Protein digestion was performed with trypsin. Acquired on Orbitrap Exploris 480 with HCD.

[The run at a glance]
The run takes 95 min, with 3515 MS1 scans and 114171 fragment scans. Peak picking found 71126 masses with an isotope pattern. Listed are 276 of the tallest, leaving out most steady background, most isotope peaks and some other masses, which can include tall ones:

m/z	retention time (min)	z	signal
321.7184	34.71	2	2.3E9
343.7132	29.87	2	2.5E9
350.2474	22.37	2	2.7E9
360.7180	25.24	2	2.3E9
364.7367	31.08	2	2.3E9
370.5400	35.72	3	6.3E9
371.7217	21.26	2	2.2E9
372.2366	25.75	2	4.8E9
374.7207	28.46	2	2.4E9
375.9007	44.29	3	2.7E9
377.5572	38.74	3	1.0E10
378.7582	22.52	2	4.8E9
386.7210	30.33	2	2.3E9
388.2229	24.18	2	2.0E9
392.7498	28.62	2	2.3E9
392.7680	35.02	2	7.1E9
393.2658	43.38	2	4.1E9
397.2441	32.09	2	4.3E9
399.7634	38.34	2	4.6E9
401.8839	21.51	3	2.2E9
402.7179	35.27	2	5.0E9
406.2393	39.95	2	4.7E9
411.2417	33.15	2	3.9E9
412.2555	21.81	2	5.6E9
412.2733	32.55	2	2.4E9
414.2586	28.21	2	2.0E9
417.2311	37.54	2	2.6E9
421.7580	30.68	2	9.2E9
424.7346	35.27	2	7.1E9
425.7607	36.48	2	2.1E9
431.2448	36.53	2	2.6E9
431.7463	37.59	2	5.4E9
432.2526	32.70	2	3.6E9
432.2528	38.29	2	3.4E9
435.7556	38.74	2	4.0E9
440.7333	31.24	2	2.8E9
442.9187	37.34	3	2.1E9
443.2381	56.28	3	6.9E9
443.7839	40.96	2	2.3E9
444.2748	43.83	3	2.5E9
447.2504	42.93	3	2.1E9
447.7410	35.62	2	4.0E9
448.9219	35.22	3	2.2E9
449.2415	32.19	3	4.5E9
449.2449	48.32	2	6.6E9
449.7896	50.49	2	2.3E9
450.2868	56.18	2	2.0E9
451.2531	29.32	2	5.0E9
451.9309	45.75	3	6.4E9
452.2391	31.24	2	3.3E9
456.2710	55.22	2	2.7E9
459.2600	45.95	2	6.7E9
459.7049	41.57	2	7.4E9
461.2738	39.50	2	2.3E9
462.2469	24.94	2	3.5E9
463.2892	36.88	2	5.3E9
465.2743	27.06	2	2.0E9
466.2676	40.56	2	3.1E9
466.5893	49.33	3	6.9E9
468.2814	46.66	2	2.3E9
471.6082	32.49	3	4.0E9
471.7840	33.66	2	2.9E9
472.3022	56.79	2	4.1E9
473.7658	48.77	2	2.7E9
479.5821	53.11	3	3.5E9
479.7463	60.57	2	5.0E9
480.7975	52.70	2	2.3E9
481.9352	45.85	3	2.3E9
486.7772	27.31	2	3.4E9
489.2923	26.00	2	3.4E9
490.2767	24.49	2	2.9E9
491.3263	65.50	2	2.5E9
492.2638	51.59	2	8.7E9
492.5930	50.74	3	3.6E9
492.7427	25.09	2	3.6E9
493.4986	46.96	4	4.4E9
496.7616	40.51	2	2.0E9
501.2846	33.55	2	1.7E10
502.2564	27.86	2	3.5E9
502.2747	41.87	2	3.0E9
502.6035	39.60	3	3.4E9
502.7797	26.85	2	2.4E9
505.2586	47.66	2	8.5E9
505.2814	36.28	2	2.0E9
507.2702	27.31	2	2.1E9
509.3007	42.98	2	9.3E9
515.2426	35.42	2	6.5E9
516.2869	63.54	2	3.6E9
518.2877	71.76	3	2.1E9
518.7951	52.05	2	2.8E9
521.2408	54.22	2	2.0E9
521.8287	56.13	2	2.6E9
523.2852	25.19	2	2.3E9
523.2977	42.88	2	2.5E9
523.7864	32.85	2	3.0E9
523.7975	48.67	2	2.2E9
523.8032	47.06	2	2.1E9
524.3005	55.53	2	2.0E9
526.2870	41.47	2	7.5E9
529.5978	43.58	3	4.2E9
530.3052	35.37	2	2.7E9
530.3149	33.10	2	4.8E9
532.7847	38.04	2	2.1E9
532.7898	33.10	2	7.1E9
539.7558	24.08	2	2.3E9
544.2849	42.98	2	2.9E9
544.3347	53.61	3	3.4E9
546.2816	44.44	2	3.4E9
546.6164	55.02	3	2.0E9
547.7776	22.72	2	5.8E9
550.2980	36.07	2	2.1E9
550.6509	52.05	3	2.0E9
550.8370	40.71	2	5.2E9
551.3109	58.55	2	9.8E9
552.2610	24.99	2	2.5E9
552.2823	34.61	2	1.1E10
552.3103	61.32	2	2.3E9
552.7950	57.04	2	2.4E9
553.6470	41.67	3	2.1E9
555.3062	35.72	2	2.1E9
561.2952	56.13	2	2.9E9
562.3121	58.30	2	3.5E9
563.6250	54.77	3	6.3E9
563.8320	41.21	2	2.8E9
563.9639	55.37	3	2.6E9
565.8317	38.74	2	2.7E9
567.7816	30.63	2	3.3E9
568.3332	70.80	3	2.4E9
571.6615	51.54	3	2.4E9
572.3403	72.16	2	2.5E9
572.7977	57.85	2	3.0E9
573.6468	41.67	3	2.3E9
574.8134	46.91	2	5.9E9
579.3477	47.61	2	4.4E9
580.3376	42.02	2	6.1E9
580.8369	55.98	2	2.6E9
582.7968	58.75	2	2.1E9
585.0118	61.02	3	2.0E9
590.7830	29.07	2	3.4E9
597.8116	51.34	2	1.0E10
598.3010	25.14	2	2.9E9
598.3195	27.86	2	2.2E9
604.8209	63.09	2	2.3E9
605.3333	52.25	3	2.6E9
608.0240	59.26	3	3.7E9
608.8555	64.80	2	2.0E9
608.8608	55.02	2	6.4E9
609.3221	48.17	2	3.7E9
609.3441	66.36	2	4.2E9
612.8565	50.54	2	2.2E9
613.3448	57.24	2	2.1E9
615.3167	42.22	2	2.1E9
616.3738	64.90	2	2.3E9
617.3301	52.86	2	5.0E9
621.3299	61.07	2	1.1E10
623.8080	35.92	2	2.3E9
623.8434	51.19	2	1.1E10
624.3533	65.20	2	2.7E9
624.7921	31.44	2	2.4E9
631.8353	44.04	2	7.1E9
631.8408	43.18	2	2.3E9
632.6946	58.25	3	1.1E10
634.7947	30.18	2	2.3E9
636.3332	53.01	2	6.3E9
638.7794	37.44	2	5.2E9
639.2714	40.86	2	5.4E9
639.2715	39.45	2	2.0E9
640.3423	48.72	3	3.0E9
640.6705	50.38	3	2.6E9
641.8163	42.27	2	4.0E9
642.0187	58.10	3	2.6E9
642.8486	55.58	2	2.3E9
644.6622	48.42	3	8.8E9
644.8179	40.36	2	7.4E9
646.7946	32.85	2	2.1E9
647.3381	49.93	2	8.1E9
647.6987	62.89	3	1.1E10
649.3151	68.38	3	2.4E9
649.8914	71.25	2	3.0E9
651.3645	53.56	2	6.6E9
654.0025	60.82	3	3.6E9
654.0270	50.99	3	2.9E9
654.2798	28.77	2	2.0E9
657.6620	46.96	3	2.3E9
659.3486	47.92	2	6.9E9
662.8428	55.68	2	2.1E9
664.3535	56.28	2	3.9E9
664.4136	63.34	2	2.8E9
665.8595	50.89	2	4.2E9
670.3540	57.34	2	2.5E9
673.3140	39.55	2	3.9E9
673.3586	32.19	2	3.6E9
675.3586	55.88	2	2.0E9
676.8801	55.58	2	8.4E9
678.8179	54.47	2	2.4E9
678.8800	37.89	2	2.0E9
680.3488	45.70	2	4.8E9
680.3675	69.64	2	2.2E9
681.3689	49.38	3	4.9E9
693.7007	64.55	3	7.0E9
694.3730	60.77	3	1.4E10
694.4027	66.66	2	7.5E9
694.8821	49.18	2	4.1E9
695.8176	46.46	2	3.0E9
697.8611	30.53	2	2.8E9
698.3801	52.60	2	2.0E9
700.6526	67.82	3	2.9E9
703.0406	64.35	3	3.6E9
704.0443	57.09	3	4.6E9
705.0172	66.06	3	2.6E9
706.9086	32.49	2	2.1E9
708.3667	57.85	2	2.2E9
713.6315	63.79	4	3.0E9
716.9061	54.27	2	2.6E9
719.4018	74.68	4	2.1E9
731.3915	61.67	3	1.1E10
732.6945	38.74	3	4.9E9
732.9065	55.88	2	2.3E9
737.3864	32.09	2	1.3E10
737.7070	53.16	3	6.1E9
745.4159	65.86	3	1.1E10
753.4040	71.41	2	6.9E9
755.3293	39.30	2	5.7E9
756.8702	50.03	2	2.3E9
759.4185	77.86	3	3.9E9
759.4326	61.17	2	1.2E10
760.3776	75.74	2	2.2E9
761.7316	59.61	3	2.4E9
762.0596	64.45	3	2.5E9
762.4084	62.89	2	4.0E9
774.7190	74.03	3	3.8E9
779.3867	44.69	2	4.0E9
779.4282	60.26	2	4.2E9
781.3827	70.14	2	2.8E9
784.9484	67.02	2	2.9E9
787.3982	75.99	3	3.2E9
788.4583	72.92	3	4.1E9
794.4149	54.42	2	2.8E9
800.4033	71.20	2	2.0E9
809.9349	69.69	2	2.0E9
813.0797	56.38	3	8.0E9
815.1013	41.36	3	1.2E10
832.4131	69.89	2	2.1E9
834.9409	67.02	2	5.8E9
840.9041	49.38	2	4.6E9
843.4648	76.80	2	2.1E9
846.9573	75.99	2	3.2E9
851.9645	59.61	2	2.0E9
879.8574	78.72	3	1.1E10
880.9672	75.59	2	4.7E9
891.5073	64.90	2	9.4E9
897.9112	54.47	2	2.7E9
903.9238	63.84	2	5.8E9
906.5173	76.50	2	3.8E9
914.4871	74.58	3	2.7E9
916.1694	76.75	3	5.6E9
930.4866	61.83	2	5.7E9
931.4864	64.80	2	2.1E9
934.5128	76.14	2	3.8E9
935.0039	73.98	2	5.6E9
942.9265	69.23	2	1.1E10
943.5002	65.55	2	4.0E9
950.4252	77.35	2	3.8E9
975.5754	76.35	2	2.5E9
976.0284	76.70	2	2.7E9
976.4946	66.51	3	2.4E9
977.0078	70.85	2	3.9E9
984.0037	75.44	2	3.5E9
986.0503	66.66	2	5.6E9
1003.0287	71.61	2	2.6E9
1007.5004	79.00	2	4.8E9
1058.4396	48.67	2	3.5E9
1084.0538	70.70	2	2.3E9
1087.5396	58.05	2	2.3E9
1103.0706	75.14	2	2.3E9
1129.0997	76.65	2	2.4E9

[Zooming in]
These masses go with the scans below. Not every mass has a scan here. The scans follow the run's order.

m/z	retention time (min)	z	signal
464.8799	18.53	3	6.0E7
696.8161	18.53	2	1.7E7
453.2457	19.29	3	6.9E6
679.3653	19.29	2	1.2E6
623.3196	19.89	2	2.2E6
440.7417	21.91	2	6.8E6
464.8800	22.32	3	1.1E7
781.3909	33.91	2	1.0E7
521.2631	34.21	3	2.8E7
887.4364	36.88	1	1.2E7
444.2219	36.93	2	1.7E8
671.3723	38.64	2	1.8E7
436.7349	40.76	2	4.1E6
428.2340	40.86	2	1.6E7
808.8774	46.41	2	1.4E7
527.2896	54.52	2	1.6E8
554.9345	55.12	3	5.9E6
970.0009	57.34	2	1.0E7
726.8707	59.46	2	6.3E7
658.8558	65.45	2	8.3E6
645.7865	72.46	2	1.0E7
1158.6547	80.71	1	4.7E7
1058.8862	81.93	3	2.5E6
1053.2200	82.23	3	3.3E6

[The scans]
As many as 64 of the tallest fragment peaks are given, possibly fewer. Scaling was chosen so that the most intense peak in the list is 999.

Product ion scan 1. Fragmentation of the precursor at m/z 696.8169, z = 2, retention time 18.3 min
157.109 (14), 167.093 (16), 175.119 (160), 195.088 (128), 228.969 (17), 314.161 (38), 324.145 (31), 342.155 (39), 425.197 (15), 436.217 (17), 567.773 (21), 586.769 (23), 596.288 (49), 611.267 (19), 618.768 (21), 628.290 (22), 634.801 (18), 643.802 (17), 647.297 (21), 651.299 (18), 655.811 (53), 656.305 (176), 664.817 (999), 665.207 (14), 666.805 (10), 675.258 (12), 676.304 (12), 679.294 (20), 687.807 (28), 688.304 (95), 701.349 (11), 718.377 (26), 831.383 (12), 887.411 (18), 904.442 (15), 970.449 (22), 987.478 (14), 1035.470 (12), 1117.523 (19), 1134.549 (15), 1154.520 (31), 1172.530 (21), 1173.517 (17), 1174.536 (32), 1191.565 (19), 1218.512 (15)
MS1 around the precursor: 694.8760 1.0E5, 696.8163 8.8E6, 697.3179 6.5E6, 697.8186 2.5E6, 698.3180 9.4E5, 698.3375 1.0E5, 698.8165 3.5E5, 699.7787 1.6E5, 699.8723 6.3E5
Peptide candidates:
- HGFMGESMANRR, strong
Labelled peaks: {"y1 +R": 175.12, "y11(2+)": 628.29, "b2 +HG": 195.09, "b3 +F": 342.16, "b11": 1218.51, "y1-18": 157.11, "b3-18": 324.15, "a2": 167.09, "a3": 314.16, "precursor-18(2+)": 687.81, "precursor-17(2+)": 688.30}

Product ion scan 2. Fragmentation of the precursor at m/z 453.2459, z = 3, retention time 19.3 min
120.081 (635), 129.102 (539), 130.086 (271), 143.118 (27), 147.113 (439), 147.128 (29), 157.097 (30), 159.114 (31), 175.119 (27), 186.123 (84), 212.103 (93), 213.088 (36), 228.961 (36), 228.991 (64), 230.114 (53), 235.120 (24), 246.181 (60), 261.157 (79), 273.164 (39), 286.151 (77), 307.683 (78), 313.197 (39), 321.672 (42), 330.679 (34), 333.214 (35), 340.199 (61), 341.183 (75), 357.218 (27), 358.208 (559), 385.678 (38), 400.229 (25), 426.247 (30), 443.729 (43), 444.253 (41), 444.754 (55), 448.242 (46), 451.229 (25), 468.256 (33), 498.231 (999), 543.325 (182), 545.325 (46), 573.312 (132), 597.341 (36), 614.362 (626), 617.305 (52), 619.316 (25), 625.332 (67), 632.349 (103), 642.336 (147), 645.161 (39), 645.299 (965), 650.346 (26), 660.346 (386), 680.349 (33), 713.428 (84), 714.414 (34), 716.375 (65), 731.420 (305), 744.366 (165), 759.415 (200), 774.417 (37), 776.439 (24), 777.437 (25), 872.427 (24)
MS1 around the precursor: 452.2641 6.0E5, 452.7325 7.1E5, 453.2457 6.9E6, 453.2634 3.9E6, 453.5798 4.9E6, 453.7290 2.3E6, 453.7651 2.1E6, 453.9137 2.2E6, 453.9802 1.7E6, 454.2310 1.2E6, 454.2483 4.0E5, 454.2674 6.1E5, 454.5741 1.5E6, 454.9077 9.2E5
Peptide candidates:
- REPDFVAGKPNK, very strong
Labelled peaks: {"y1 +K": 147.11, "y2 +N": 261.16, "y3 +P": 358.21, "y5 +GK": 543.33, "y6 +A": 614.36, "y6(2+)": 307.68, "y7 +V": 713.43, "y7(2+)": 357.22, "b2 +RE": 286.15, "b4 +PD": 498.23, "b5 +F": 645.30, "b6 +V": 744.37, "b8 +AG": 872.43, "y1-18": 129.10, "y1-17": 130.09, "y3-18": 340.20, "y3-17": 341.18, "y6-17": 597.34, "a5": 617.31, "a6": 716.38, "int. GK": 186.12, "int. PN": 212.10, "int. PD": 213.09, "imm(F)": 120.08}
Probable co-eluting peptide: RVGPYSVK, charge 2, m/z 453.26; its peaks: y2 246.18, b3 313.20, y3 333.21, b5 573.31, y6 650.35, b6 660.35, b7 759.42

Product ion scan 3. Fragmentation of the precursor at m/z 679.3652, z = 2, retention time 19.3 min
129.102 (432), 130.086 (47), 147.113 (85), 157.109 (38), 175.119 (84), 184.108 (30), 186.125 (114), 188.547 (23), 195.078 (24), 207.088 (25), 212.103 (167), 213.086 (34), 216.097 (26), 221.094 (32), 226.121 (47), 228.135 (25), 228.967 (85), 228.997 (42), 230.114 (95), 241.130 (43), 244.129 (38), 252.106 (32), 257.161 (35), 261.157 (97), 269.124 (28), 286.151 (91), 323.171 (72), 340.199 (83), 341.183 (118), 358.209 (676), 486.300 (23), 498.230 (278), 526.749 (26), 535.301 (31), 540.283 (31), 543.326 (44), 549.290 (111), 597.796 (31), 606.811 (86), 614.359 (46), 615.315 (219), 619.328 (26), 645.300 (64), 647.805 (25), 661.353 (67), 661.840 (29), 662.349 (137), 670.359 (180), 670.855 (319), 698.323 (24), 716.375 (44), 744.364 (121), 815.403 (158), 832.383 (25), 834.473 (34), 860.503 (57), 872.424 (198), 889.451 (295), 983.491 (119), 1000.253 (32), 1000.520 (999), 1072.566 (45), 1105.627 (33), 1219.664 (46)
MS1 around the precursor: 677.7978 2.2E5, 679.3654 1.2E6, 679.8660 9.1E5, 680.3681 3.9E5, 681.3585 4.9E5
Same neutral mass as scan 2, at another charge and at about the same time. Recurring here: that scan's b5, b6, b8, y1, y2, y3, y5 and y6.
Peptide candidates:
- REPDFVAGKPNK, very strong
Labelled peaks: {"y1 +K": 147.11, "y2 +N": 261.16, "y3 +P": 358.21, "y4 +K": 486.30, "y5 +G": 543.33, "y6 +A": 614.36, "y8 +FV": 860.50, "y10 +PD": 1072.57, "b2 +RE": 286.15, "b4 +PD": 498.23, "b5 +F": 645.30, "b6 +V": 744.36, "b7 +A": 815.40, "b8 +G": 872.42, "b9 +K": 1000.52, "b10(2+) +P": 549.29, "y1-18": 129.10, "y1-17": 130.09, "y2-17": 244.13, "y3-18": 340.20, "y3-17": 341.18, "b2-17": 269.12, "b9-17": 983.49, "b10-18(2+)": 540.28, "b11-17(2+)": 597.80, "a6": 716.38, "precursor-18(2+)": 670.36, "precursor-17(2+)": 670.86, "int. PN-28": 184.11, "int. GK": 186.13, "int. PN": 212.10, "int. PD": 213.09, "int. VAG": 228.14, "int. AGK": 257.16}

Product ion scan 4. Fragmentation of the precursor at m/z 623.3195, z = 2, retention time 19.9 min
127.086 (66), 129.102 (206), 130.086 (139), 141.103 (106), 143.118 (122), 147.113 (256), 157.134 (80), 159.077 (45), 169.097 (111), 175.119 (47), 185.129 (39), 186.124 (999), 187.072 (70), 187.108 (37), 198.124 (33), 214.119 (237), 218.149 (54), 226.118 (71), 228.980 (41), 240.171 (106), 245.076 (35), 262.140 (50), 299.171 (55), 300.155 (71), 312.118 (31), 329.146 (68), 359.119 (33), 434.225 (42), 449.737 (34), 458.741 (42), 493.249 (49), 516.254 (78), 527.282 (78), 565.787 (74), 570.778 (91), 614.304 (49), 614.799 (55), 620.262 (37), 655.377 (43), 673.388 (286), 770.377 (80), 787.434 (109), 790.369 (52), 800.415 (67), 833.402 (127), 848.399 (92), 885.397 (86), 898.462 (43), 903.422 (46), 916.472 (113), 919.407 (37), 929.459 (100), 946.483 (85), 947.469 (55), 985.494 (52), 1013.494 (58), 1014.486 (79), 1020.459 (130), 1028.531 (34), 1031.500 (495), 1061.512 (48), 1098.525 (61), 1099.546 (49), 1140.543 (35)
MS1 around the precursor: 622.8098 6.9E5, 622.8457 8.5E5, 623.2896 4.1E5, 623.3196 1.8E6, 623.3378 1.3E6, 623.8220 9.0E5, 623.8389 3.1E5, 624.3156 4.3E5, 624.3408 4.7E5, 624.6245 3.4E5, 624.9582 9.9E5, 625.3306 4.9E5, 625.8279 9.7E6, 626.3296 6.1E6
Peptide candidates:
- GEIINEEDAKK, very strong
Labelled peaks: {"y1 +K": 147.11, "y7": 833.40, "y8 +I": 946.48, "b2 +GE": 187.07, "b3 +I": 300.16, "b5 +IN": 527.28, "y1-18": 129.10, "y1-17": 130.09, "y8-17": 929.46, "a2": 159.08}

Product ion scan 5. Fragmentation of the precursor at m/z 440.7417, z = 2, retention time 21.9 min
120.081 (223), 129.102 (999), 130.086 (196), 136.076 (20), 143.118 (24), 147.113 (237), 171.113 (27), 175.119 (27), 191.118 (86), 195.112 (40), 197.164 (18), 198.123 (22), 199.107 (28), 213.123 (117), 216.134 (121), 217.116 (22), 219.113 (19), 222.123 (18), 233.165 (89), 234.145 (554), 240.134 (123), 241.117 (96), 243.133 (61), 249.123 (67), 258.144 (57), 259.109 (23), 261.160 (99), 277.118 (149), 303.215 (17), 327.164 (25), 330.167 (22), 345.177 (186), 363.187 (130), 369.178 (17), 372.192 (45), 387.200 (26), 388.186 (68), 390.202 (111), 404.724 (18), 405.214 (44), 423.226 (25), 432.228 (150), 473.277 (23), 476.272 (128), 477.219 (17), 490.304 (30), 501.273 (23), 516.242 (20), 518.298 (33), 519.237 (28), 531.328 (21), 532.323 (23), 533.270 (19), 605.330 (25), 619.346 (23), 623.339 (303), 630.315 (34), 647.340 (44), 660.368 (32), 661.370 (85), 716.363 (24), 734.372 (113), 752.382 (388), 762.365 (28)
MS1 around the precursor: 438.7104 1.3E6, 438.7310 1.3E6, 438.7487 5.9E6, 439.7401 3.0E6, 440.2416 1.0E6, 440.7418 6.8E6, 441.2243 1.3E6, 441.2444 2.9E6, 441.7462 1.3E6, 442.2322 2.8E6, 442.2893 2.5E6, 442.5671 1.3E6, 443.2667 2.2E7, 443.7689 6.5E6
Peptide candidates:
- KEFLESK, very strong
Labelled peaks: {"y1 +K": 147.11, "y2 +S": 234.15, "y3 +E": 363.19, "y4 +L": 476.27, "y5 +F": 623.34, "y6 +E": 752.38, "b2 +KE": 258.14, "b3 +F": 405.21, "b4 +L": 518.30, "b5 +E": 647.34, "b6 +S": 734.37, "y1-18": 129.10, "y1-17": 130.09, "y2-18": 216.13, "y2-17": 217.12, "y3-18": 345.18, "y5-18": 605.33, "b2-18": 240.13, "b2-17": 241.12, "b3-18": 387.20, "b3-17": 388.19, "b4-17": 501.27, "b5-17": 630.32, "b6-18": 716.36, "a4": 490.30, "a5": 619.35, "precursor-17(2+)": 432.23, "int. FL-28": 233.17, "int. LE": 243.13, "int. EF-28": 249.12, "int. EF-18": 259.11, "int. FL": 261.16, "int. EF": 277.12, "int. LES": 330.17, "int. EFL-18": 372.19, "int. EFL": 390.20, "imm(F)": 120.08}

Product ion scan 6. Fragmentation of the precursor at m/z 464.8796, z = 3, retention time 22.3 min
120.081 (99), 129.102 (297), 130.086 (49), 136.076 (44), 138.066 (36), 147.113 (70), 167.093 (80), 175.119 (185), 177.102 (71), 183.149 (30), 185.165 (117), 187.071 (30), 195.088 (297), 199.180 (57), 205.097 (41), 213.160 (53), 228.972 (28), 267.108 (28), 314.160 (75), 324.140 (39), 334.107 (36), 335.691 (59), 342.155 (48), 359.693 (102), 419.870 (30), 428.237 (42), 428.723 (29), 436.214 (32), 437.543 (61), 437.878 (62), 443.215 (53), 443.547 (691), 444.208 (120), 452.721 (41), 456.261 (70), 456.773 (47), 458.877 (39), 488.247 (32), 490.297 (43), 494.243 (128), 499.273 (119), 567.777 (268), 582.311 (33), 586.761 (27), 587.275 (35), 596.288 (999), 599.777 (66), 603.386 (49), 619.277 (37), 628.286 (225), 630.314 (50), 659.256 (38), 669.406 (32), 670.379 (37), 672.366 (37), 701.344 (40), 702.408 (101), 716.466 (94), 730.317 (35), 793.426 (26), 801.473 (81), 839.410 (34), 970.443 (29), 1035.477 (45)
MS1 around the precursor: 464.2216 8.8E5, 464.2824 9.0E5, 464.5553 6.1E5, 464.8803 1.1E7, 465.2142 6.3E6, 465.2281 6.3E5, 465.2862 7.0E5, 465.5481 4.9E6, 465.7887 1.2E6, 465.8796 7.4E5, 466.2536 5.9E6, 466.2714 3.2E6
The same neutral mass as scan 1, in a different charge state, but 4 min later. Recurring here: scan 1's b2, b3, y1 and y11(2+).
Peptide candidates:
- HGFMGESMANRR, strong
Labelled peaks: {"y1 +R": 175.12, "y10(2+)": 599.78, "y11(2+) +G": 628.29, "b2 +HG": 195.09, "b3 +F": 342.16, "b6 +MGE": 659.26, "y3-17": 428.24, "y4-17": 499.27, "y5-17": 630.31, "y11-18(2+)": 619.28, "a2": 167.09, "a3": 314.16, "precursor-18(3+)": 458.88, "imm(F)": 120.08}

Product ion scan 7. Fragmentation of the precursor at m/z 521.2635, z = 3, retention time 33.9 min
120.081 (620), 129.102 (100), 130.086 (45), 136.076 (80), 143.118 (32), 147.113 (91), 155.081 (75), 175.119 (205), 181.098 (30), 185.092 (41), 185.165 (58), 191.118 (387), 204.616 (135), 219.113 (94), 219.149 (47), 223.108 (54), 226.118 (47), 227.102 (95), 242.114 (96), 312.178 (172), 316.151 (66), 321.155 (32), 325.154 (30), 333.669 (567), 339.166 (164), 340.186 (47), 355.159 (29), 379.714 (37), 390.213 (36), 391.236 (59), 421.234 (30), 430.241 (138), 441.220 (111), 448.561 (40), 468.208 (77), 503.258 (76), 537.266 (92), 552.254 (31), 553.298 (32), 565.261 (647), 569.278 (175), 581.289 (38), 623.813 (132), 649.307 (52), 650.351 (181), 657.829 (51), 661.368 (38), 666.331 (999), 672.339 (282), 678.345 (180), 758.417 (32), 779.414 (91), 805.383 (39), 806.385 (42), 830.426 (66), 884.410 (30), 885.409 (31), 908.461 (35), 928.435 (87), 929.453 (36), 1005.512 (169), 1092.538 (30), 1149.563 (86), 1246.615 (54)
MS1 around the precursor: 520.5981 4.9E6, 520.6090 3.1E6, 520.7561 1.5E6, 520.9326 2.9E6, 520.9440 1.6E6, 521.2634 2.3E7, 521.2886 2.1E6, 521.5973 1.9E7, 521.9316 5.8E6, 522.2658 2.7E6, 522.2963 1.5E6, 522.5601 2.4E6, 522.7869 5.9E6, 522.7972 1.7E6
Peptide candidates:
- AFPPGSPEIPQEHR, very strong
Labelled peaks: {"y1 +R": 175.12, "y2 +H": 312.18, "y3 +E": 441.22, "y4 +Q": 569.28, "y5 +P": 666.33, "y5(2+)": 333.67, "y6 +I": 779.41, "y6(2+)": 390.21, "y7 +E": 908.46, "y8 +P": 1005.51, "y8(2+)": 503.26, "y9 +S": 1092.54, "y10 +G": 1149.56, "y11 +P": 1246.62, "y11(2+)": 623.81, "y12(2+) +P": 672.34, "y12(3+)": 448.56, "b2 +AF": 219.11, "y4-17": 552.25, "y5-17": 649.31, "y5-17(2+)": 325.15, "a2": 191.12, "int. PG": 155.08, "int. SP": 185.09, "int. PQ": 226.12, "int. PE": 227.10, "int. PGS": 242.11, "int. PPGS": 339.17, "int. PEI": 340.19, "int. PQE": 355.16, "int. PGSPE": 468.21, "int. PPGSPE": 565.26, "int. PGSPEI": 581.29, "imm(F)": 120.08}

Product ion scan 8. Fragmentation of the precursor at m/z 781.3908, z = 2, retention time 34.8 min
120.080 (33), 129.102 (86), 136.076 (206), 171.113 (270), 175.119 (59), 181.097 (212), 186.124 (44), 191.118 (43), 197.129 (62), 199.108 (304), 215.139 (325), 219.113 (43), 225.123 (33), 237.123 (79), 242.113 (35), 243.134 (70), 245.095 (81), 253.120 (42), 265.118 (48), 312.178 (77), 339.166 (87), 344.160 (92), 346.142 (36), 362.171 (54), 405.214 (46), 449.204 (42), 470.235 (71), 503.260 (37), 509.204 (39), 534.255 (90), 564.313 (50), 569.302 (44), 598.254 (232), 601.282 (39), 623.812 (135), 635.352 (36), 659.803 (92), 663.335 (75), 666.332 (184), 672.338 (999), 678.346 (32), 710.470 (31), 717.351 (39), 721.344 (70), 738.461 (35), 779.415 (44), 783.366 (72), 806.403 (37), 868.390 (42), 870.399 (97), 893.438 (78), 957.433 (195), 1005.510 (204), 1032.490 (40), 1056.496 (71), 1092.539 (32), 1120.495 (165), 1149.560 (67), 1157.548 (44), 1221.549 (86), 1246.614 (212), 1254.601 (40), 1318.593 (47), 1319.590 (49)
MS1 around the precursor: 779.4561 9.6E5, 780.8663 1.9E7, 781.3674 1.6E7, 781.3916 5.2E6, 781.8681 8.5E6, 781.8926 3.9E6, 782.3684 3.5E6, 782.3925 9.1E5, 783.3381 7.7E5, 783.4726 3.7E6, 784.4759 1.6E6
The same neutral mass as scan 7, in a different charge state. Recurring here: that scan's y6, y8, y8(2+), y9, y10, y11, y11(2+) and y12(2+).
Peptide candidates:
- AFPPGSPEIPQEHR, very strong
Labelled peaks: {"y1 +R": 175.12, "y2 +H": 312.18, "y5 +PQE": 666.33, "y6 +I": 779.42, "y8 +PE": 1005.51, "y8(2+)": 503.26, "y9 +S": 1092.54, "y10 +G": 1149.56, "y11 +P": 1246.61, "y11(2+)": 623.81, "y12(2+) +P": 672.34, "b2 +AF": 219.11, "b5 +PPG": 470.24, "b8 +SPE": 783.37, "y12-18(2+)": 663.34, "a2": 191.12, "int. PGS": 242.11, "int. PPGS": 339.17, "imm(F)": 120.08}
Probable co-eluting peptide: ELPTYSSGKPM(+15.99)TYA, charge 2, m/z 780.87; its peaks: b2 243.13, y2 253.12, y5 598.25, y8 870.40, y9 957.43, y10 1120.50, y11 1221.55, y12 1318.59

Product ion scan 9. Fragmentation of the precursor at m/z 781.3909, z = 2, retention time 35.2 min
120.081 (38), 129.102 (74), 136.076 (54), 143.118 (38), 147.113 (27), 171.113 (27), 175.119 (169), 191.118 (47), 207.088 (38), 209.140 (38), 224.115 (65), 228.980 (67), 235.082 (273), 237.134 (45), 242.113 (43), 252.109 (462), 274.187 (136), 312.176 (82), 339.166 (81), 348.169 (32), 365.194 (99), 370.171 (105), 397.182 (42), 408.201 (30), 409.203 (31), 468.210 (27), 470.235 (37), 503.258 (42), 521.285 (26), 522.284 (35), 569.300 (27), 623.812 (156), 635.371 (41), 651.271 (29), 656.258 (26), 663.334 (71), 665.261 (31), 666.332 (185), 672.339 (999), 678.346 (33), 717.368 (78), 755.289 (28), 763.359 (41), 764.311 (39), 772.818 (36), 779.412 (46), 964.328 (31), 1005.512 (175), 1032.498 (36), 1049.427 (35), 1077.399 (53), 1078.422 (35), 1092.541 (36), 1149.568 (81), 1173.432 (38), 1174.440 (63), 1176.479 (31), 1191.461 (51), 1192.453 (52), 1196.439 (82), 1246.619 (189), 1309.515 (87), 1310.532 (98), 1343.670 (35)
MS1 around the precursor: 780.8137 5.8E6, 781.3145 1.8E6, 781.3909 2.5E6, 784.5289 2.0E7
The same precursor as scan 8 and at about the same time. The peaks in common include that scan's y6, y8, y8(2+), y9, y10, y11, y11(2+) and y12(2+).
Peptide candidates:
- AFPPGSPEIPQEHR, very strong
Labelled peaks: {"y1 +R": 175.12, "y2 +H": 312.18, "y5 +PQE": 666.33, "y6 +I": 779.41, "y8 +PE": 1005.51, "y8(2+)": 503.26, "y9 +S": 1092.54, "y10 +G": 1149.57, "y11 +P": 1246.62, "y11(2+)": 623.81, "y12 +P": 1343.67, "y12(2+)": 672.34, "b5": 470.24, "y12-18(2+)": 663.33, "a2": 191.12, "int. PGS": 242.11, "int. PPGS": 339.17, "int. PGSPE": 468.21, "imm(F)": 120.08}

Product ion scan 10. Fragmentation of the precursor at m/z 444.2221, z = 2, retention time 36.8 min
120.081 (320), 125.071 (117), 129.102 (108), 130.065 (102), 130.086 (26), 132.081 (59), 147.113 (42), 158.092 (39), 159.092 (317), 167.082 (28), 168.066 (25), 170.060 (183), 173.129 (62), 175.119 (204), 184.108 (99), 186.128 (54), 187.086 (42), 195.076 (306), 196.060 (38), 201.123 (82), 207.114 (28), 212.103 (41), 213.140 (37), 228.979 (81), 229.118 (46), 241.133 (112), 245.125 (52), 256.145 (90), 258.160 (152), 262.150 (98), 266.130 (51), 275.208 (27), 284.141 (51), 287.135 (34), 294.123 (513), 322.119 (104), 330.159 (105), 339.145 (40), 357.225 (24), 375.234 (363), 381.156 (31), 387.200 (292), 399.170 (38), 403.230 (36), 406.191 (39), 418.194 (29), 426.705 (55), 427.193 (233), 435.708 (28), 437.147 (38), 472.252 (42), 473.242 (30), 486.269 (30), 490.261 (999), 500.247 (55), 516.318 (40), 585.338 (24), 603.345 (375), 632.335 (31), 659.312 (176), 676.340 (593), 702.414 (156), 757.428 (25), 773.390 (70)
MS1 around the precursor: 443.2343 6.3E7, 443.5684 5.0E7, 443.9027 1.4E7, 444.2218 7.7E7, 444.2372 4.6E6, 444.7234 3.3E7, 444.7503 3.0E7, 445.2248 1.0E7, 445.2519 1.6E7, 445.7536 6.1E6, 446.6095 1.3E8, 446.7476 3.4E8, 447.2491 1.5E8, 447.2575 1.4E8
Peptide candidates:
- NPWDLSR, very strong
Labelled peaks: {"y1 +R": 175.12, "y2 +S": 262.15, "y3 +L": 375.23, "y4 +D": 490.26, "y5 +W": 676.34, "y6 +P": 773.39, "y6(2+)": 387.20, "b2 +NP": 212.10, "y1-17": 158.09, "y2-17": 245.13, "y3-18": 357.23, "y4-18": 472.25, "y5-17": 659.31, "y5-17(2+)": 330.16, "b2-17": 195.08, "b3-17": 381.16, "a2": 184.11, "precursor-17(2+)": 435.71, "int. LS-28": 173.13, "int. LS": 201.12, "int. DL": 229.12, "int. PW-28": 256.15, "int. PW": 284.14, "imm(W)": 159.09}

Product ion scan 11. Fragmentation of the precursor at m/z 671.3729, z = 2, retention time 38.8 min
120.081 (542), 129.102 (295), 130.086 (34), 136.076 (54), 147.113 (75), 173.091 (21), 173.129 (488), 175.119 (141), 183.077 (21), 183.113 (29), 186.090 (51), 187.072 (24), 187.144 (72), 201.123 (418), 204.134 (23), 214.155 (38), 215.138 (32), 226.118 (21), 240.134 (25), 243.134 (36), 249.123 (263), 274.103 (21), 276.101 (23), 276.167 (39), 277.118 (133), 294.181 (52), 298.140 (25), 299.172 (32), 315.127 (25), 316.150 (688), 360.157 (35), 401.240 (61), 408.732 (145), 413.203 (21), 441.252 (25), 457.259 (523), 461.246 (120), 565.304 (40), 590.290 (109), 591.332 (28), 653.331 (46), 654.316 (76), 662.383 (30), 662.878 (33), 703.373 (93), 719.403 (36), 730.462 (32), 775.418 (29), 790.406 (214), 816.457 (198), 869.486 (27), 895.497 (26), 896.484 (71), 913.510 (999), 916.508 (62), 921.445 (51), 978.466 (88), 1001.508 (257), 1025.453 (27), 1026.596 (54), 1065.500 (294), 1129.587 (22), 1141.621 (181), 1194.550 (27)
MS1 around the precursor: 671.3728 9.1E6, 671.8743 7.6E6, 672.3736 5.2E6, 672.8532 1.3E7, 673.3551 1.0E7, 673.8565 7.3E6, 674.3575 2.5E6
Peptide candidates:
- TVDIPPQTTITR, very strong
Labelled peaks: {"y1 +R": 175.12, "y2 +T": 276.17, "y6": 719.40, "y7 +P": 816.46, "y7(2+)": 408.73, "y8 +P": 913.51, "y8(2+)": 457.26, "y9 +I": 1026.60, "y10 +D": 1141.62, "b2 +TV": 201.12, "b3 +D": 316.15, "y8-18": 895.50, "y8-17": 896.48, "b2-18": 183.11, "b3-18": 298.14, "a2": 173.13, "int. TI-28": 187.14, "int. TI": 215.14, "int. PQ": 226.12}

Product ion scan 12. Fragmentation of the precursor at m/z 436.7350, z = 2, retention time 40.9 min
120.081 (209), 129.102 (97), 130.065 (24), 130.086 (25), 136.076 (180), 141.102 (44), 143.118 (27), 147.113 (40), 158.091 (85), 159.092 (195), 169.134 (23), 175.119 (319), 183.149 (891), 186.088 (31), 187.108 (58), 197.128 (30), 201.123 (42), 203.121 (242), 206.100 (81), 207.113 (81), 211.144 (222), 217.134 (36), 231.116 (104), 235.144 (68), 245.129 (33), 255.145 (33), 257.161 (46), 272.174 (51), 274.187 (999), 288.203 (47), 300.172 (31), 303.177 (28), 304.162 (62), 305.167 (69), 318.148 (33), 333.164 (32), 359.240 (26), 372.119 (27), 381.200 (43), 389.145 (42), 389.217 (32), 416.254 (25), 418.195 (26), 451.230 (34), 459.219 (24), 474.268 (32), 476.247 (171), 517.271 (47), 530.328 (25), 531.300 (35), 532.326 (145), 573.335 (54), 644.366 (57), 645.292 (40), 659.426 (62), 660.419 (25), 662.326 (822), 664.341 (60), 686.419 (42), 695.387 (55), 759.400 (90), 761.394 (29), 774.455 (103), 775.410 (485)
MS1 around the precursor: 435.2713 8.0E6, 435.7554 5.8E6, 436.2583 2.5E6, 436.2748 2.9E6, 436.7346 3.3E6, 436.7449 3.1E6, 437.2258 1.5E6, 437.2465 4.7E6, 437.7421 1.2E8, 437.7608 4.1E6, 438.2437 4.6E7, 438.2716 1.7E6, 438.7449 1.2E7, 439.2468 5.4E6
Peptide candidates:
- PLWSDVR, very strong
Labelled peaks: {"y1 +R": 175.12, "y2 +V": 274.19, "y3 +D": 389.22, "y4 +S": 476.25, "y5 +W": 662.33, "y6 +L": 775.41, "b2 +PL": 211.14, "y1-17": 158.09, "y2-17": 257.16, "y4-17": 459.22, "a2": 183.15, "int. LW-28": 272.17, "int. LW": 300.17, "int. WSD": 389.15, "imm(W)": 159.09}

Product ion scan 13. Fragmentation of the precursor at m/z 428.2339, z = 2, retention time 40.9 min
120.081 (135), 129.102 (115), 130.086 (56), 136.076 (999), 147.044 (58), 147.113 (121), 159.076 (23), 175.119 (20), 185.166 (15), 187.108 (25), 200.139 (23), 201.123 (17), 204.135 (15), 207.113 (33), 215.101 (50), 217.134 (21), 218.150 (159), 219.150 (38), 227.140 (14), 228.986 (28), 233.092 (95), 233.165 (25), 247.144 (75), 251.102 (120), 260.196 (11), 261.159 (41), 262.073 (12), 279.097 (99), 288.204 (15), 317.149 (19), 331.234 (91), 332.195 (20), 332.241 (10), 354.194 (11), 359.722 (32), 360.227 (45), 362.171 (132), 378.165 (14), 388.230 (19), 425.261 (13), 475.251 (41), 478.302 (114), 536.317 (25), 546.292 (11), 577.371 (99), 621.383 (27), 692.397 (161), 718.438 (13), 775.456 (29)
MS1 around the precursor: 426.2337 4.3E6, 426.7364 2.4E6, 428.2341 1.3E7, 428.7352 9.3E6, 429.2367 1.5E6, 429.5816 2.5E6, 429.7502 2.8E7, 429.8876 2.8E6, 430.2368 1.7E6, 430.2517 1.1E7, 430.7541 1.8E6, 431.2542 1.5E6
Peptide candidates:
- YDVFLAK, very strong
Labelled peaks: {"y1 +K": 147.11, "y2 +A": 218.15, "y3 +L": 331.23, "y4 +F": 478.30, "y5 +V": 577.37, "y6 +D": 692.40, "b2 +YD": 279.10, "b3 +V": 378.17, "y1-18": 129.10, "y1-17": 130.09, "y2-18": 200.14, "y2-17": 201.12, "a2": 251.10, "int. DV-28": 187.11, "int. DV": 215.10, "int. VF-28": 219.15, "int. FL-28": 233.17, "int. VF": 247.14, "int. FL": 261.16, "int. FLA": 332.20, "int. VFL": 360.23, "int. DVF": 362.17, "int. DVFL": 475.25, "imm(F)": 120.08, "imm(Y)": 136.08}

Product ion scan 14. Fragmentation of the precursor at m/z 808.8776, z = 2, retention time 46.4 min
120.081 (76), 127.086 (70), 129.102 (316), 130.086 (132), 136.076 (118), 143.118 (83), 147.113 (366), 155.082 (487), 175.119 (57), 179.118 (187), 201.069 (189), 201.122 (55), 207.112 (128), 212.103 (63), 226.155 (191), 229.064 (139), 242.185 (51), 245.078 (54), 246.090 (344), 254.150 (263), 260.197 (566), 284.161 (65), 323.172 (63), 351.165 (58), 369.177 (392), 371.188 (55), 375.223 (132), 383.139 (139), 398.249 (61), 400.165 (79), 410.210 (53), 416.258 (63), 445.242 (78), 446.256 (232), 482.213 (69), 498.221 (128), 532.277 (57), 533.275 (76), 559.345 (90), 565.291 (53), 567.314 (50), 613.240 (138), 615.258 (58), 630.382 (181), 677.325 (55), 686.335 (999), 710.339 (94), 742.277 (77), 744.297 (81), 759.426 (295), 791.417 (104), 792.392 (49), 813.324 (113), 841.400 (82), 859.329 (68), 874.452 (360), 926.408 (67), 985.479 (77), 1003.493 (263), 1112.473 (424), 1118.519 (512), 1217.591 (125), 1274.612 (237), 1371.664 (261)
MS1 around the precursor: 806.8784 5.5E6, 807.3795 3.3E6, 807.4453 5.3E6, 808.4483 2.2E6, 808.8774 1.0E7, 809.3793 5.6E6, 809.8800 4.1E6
Peptide candidates: unknown

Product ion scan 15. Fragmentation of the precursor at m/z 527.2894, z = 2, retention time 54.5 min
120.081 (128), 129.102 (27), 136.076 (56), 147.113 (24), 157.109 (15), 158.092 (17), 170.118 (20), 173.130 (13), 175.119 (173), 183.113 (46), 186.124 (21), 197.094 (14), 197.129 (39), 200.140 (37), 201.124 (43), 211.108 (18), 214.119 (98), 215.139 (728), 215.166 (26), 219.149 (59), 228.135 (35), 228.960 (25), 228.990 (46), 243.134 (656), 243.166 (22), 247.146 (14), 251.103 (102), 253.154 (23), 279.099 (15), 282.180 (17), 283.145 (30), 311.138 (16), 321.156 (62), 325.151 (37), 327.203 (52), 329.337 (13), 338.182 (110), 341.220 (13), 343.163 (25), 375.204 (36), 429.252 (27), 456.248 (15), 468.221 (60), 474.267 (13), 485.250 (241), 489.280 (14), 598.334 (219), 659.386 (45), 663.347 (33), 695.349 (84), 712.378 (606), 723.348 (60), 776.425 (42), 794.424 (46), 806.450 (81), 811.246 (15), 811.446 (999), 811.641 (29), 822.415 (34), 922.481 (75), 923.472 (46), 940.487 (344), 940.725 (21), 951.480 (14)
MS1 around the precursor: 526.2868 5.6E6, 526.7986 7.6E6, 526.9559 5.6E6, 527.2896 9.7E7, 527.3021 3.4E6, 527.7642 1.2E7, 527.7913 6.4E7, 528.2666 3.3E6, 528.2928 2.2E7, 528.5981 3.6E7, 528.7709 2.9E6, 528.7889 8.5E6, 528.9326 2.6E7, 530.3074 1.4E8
Peptide candidates:
- IEVNLFYR, very strong
Labelled peaks: {"y1 +R": 175.12, "y2 +Y": 338.18, "y3 +F": 485.25, "y4 +L": 598.33, "y5 +N": 712.38, "y6 +V": 811.45, "y7 +E": 940.49, "b2 +IE": 243.13, "b4 +VN": 456.25, "y1-18": 157.11, "y1-17": 158.09, "y2-17": 321.16, "y3-17": 468.22, "y5-17": 695.35, "y6-17": 794.42, "y7-18": 922.48, "a2": 215.14, "int. VN-28": 186.12, "int. NL-28": 200.14, "int. VN": 214.12, "int. NL": 228.14, "int. FY-28": 283.15, "int. FY": 311.14, "int. EVN-18": 325.15, "int. VNL": 327.20, "int. EVN": 343.16, "int. NLF": 375.20, "imm(F)": 120.08, "imm(Y)": 136.08}

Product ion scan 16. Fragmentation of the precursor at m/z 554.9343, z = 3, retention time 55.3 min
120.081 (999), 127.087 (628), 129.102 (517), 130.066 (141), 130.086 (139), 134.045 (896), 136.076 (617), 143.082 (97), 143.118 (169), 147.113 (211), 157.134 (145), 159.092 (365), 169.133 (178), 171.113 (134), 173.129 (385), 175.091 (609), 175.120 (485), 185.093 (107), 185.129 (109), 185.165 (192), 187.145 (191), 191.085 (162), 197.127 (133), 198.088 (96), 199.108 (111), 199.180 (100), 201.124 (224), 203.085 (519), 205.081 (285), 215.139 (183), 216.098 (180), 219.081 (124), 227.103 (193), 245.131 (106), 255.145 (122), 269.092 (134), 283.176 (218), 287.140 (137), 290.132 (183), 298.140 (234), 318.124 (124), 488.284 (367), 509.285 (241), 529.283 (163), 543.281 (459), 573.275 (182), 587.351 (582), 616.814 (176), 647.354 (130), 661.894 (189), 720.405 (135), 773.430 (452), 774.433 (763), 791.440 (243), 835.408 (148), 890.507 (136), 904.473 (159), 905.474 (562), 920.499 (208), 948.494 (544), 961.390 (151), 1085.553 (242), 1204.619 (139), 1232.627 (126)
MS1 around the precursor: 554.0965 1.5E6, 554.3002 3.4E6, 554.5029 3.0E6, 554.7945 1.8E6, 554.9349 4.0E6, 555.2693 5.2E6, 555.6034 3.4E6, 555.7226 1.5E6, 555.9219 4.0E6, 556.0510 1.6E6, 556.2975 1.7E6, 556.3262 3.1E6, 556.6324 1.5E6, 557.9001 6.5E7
Peptide candidates:
- LREWYSIHFPEAD, very strong
Labelled peaks: {"y1 +D": 134.05, "y2 +A": 205.08, "b6": 835.41, "b7 +I": 948.49, "b8 +H": 1085.55, "b8(2+)": 543.28, "b9 +F": 1232.63, "b9(2+)": 616.81, "b2-17(2+)": 127.09, "a7": 920.50, "a9": 1204.62, "int. PEA": 298.14, "imm(F)": 120.08, "imm(Y)": 136.08, "imm(W)": 159.09}

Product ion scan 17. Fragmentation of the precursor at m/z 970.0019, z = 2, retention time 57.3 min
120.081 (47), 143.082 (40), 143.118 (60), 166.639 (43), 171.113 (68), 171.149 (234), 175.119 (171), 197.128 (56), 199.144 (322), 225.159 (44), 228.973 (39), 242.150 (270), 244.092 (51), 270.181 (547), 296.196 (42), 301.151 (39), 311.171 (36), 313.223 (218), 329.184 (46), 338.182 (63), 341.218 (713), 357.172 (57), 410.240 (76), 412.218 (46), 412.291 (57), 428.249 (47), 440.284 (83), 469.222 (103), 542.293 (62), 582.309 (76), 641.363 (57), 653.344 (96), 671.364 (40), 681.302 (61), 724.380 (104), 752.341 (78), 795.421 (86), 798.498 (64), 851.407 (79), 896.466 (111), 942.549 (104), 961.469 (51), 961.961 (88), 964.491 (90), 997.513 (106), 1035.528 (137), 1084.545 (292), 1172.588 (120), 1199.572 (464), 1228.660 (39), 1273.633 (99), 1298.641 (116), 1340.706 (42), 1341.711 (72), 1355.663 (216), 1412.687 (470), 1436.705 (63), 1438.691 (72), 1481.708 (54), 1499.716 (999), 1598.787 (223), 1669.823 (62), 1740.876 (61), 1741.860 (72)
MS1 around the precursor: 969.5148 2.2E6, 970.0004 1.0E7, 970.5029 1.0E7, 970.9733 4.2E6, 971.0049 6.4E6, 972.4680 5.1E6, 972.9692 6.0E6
Peptide candidates:
- VVAAVSGGVDSTTAAALMYR, very strong
Labelled peaks: {"y1 +R": 175.12, "y2 +Y": 338.18, "y3 +M": 469.22, "y4 +L": 582.31, "y5 +A": 653.34, "y6 +A": 724.38, "y7 +A": 795.42, "y8 +T": 896.47, "y9 +T": 997.51, "y10 +S": 1084.55, "y11 +D": 1199.57, "y12 +V": 1298.64, "y13 +G": 1355.66, "y14 +G": 1412.69, "y15 +S": 1499.72, "y16 +V": 1598.79, "y17 +A": 1669.82, "b2 +VV": 199.14, "b3 +A": 270.18, "b4 +A": 341.22, "b5 +V": 440.28, "b8 +SGG": 641.36, "y15-18": 1481.71, "a2": 171.15, "a4": 313.22, "a5": 412.29, "int. AA": 143.08, "int. VA-28": 143.12, "int. VA": 171.11, "int. VAA": 242.15, "int. VSGG": 301.15, "int. AAVS": 329.18}

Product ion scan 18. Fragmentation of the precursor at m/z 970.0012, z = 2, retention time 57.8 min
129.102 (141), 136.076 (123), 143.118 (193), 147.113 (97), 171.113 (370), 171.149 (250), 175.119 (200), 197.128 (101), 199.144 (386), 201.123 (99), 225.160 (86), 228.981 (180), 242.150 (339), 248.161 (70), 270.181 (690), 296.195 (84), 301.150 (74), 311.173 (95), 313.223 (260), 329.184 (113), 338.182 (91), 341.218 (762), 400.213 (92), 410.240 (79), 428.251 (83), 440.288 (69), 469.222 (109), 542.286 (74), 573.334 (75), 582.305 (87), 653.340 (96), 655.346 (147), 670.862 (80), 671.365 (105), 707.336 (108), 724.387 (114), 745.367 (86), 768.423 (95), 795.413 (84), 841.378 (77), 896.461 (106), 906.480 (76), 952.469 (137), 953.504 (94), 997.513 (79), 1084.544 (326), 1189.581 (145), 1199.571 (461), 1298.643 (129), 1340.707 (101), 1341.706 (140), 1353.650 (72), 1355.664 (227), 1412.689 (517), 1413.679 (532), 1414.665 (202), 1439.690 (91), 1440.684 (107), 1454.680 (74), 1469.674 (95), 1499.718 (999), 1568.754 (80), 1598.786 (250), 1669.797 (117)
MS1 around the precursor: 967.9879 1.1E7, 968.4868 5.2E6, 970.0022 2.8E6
Same precursor as scan 17. Shared peaks include that scan's y9, y10, y11, y12, y13, y14, y15 and y16.
Peptide candidates:
- VVAAVSGGVDSTTAAALMYR, very strong
Labelled peaks: {"y1 +R": 175.12, "y2 +Y": 338.18, "y3 +M": 469.22, "y4 +L": 582.31, "y5 +A": 653.34, "y6 +A": 724.39, "y7 +A": 795.41, "y8 +T": 896.46, "y9 +T": 997.51, "y10 +S": 1084.54, "y11 +D": 1199.57, "y12 +V": 1298.64, "y13 +G": 1355.66, "y14 +G": 1412.69, "y15 +S": 1499.72, "y16 +V": 1598.79, "b2 +VV": 199.14, "b3 +A": 270.18, "b4 +A": 341.22, "b5 +V": 440.29, "a2": 171.15, "a4": 313.22, "int. VA-28": 143.12, "int. VA": 171.11, "int. VAA": 242.15, "int. VSGG": 301.15, "int. AAVS": 329.18, "imm(Y)": 136.08}

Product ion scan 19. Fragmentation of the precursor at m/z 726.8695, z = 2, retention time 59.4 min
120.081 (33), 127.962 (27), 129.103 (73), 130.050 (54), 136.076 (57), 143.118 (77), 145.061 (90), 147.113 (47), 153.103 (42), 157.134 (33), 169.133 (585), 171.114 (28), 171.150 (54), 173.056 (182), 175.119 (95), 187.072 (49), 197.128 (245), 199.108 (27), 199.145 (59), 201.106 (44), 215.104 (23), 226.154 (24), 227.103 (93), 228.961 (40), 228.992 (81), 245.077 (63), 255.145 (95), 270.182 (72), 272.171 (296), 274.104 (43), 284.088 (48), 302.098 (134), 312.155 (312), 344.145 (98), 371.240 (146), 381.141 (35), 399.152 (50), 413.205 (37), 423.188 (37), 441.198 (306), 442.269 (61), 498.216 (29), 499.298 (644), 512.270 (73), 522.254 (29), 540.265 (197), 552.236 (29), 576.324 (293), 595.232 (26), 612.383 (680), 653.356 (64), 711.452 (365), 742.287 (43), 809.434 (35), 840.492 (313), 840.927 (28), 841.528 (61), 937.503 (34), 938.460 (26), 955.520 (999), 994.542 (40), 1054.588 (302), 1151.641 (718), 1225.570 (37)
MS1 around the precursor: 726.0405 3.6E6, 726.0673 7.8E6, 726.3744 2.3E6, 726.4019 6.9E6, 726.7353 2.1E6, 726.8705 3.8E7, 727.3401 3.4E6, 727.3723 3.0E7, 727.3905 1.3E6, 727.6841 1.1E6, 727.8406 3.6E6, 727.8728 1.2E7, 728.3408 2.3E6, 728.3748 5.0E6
Peptide candidates:
- N(+0.98)GEPVDEVIGAVPR, very strong
Labelled peaks: {"y1 +R": 175.12, "y2 +P": 272.17, "y3 +V": 371.24, "y5 +GA": 499.30, "y6 +I": 612.38, "y7 +V": 711.45, "y8 +E": 840.49, "y9 +D": 955.52, "y10 +V": 1054.59, "y11 +P": 1151.64, "y11(2+)": 576.32, "b2 +N(+0.98)G": 173.06, "b3 +E": 302.10, "b4 +P": 399.15, "b5 +V": 498.22, "b7 +DE": 742.29, "y2-17": 255.15, "y9-18": 937.50, "b3-18": 284.09, "b4-18": 381.14, "b6-18": 595.23, "a2": 145.06, "a3": 274.10, "int. IG-28": 143.12, "int. PV-28": 169.13, "int. IG": 171.11, "int. GE": 187.07, "int. PV": 197.13, "int. EP-28": 199.11, "int. VD": 215.10, "int. EP": 227.10, "int. DE": 245.08, "int. VIG": 270.18, "int. PVD": 312.16, "int. VDE": 344.15, "int. EPVD": 441.20, "int. PVDEV": 540.27}

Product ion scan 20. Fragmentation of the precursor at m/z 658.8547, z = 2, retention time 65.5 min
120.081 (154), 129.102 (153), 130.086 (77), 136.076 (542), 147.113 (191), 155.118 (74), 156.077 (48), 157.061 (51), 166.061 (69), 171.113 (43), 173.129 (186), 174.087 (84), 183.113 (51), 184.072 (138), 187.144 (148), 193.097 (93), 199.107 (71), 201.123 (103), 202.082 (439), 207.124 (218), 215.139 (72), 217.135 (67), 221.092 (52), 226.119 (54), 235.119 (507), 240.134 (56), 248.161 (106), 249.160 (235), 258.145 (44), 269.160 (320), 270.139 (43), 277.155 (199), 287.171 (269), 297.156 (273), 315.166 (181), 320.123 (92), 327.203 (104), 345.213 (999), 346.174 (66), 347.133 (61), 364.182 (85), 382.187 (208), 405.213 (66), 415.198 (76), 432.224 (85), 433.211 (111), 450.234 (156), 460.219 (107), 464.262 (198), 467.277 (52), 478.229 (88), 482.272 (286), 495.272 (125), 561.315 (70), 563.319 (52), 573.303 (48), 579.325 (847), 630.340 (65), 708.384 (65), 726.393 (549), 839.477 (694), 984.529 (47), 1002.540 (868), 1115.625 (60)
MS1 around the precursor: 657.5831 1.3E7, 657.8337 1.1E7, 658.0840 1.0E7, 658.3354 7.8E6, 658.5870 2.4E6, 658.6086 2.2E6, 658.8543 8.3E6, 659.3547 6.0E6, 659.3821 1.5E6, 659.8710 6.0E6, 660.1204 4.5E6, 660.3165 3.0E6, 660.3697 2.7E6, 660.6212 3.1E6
Peptide candidates:
- GGSLYLFPHPTK, very strong
Labelled peaks: {"y1 +K": 147.11, "y2 +T": 248.16, "y3 +P": 345.21, "y4 +H": 482.27, "y5 +P": 579.33, "y6 +F": 726.39, "y7 +L": 839.48, "y8 +Y": 1002.54, "y9 +L": 1115.63, "y11(2+) +GS": 630.34, "b3 +GGS": 202.08, "b4 +L": 315.17, "b5 +Y": 478.23, "y1-18": 129.10, "y1-17": 130.09, "y3-18": 327.20, "y4-18": 464.26, "y5-18": 561.32, "y6-18": 708.38, "y8-18": 984.53, "b3-18": 184.07, "b4-18": 297.16, "b5-18": 460.22, "b6-18": 573.30, "a3": 174.09, "a4": 287.17, "a5": 450.23, "int. PT-28": 171.11, "int. SL-28": 173.13, "int. SL-18": 183.11, "int. PT": 199.11, "int. SL": 201.12, "int. PH-28": 207.12, "int. PH": 235.12, "int. GSL-18": 240.13, "int. LY-28": 249.16, "int. GSL": 258.15, "int. LY": 277.16, "int. FPH": 382.19, "int. LFPH": 495.27, "imm(F)": 120.08, "imm(Y)": 136.08}

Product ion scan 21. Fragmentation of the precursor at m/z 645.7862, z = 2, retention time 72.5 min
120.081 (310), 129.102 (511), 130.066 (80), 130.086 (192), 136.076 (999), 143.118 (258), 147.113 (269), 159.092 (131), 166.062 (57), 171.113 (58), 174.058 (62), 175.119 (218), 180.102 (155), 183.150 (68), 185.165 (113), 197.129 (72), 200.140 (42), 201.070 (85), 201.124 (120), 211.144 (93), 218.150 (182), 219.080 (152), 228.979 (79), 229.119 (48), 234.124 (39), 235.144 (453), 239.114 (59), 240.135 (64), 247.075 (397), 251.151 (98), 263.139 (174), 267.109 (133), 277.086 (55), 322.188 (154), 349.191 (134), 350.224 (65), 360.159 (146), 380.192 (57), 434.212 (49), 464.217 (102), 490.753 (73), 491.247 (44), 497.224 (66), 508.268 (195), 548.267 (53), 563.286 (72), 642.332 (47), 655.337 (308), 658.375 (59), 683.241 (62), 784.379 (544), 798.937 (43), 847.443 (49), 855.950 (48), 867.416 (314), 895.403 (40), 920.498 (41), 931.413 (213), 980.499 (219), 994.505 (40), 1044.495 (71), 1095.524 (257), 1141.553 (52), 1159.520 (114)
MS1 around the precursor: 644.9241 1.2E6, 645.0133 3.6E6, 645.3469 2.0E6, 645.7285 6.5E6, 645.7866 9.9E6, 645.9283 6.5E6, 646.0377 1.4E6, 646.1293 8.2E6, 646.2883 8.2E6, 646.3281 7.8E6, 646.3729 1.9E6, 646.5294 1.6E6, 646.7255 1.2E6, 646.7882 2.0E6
Peptide candidates: unassigned

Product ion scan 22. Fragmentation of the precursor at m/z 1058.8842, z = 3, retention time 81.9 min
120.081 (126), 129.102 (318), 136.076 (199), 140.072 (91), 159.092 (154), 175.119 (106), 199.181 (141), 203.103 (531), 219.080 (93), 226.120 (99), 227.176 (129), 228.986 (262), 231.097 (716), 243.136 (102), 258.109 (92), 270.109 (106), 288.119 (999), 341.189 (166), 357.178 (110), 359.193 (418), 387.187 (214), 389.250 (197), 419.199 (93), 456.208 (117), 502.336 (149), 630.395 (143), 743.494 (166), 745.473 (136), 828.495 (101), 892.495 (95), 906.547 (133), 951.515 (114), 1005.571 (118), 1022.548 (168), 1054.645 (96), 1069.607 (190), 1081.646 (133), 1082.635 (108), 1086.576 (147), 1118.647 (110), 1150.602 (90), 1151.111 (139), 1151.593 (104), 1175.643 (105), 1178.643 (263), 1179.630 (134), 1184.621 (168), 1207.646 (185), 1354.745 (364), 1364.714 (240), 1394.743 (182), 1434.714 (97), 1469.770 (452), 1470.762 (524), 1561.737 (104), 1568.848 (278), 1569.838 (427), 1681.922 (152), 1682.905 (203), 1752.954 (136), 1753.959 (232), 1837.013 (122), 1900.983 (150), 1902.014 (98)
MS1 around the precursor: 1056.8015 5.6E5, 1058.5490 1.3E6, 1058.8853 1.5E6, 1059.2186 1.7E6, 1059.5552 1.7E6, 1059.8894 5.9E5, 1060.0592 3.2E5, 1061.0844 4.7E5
Peptide candidates:
- TEGVSTSVIEASIM(+15.99)ALVDGLDYYLQLNKK with an M+1 precursor, very strong
Labelled peaks: {"y3 +NKK": 389.25, "y4 +L": 502.34, "y5 +Q": 630.40, "y7 +YL": 906.55, "y8 +Y": 1069.61, "y9 +D": 1184.62, "y11 +GL": 1354.75, "y12 +D": 1469.77, "y13 +V": 1568.85, "y14 +L": 1681.92, "y15 +A": 1752.95, "y20(2+)": 1150.60, "b2 +TE": 231.10, "b3 +G": 288.12, "b4 +V": 387.19, "y1-18": 129.10, "b3-18": 270.11, "b5-18": 456.21, "a2": 203.10, "a4": 359.19, "int. M(+15.99)A": 219.08, "int. IE": 243.14, "int. ASIM(+15.99)": 419.20, "imm(Y)": 136.08, "y20(2+) M+1": 1151.11, "y12 M+1": 1470.76, "y15 M+1": 1753.96}

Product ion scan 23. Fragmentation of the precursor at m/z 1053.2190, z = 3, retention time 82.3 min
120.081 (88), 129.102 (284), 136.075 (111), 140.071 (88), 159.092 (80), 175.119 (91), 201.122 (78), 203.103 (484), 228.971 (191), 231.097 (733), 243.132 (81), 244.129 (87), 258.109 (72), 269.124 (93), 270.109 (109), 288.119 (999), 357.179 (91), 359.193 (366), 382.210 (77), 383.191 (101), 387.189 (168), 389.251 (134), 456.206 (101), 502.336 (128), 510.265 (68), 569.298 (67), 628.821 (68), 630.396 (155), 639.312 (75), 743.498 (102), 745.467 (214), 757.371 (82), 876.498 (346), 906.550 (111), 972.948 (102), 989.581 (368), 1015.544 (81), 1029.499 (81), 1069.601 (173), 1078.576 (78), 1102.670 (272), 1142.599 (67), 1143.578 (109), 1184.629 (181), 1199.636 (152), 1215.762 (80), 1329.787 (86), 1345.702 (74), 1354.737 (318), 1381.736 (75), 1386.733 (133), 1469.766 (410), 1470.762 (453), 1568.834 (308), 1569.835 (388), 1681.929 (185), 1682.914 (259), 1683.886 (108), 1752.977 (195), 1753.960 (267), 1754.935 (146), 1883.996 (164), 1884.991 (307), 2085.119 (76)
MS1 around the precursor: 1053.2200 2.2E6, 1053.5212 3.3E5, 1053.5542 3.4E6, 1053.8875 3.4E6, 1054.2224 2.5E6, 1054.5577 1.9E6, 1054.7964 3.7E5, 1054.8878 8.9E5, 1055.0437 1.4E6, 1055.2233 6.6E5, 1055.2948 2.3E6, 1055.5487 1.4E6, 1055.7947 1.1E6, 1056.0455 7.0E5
Peptide candidates:
- TEGVSTSVIEASIMALVDGLDYYLQLNKK, very strong
Labelled peaks: {"y3 +NKK": 389.25, "y4 +L": 502.34, "y5 +Q": 630.40, "y7 +YL": 906.55, "y8 +Y": 1069.60, "y9 +D": 1184.63, "y11 +GL": 1354.74, "y12 +D": 1469.77, "y13 +V": 1568.83, "y14 +L": 1681.93, "y16 +MA": 1884.00, "y20(2+)": 1142.60, "b2 +TE": 231.10, "b3 +G": 288.12, "b4 +V": 387.19, "y1-18": 129.10, "b3-18": 270.11, "b5-18": 456.21, "a2": 203.10, "a4": 359.19, "int. SI": 201.12, "int. IE": 243.13, "int. GVS": 244.13, "imm(Y)": 136.08, "y12 M+1": 1470.76, "y13 M+1": 1569.84, "y16 M+1": 1884.99}

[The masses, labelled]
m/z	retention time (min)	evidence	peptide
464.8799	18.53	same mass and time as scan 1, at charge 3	HGFMGESMANRR
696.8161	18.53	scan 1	HGFMGESMANRR
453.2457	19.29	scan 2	REPDFVAGKPNK
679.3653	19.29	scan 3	REPDFVAGKPNK
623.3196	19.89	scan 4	GEIINEEDAKK
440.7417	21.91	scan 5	KEFLESK
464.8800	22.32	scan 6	HGFMGESMANRR
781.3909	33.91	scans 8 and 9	AFPPGSPEIPQEHR
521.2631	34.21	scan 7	AFPPGSPEIPQEHR
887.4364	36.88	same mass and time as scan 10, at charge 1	NPWDLSR
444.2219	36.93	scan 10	NPWDLSR
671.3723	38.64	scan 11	TVDIPPQTTITR
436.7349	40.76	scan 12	PLWSDVR
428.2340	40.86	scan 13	YDVFLAK
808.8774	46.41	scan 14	unassigned
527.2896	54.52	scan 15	IEVNLFYR
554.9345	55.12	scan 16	LREWYSIHFPEAD
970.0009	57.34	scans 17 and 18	VVAAVSGGVDSTTAAALMYR
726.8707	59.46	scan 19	N(+0.98)GEPVDEVIGAVPR
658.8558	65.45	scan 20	GGSLYLFPHPTK
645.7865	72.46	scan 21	unassigned
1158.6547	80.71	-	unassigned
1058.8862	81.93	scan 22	TEGVSTSVIEASIM(+15.99)ALVDGLDYYLQLNKK with an M+1 precursor
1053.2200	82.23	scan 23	TEGVSTSVIEASIMALVDGLDYYLQLNKK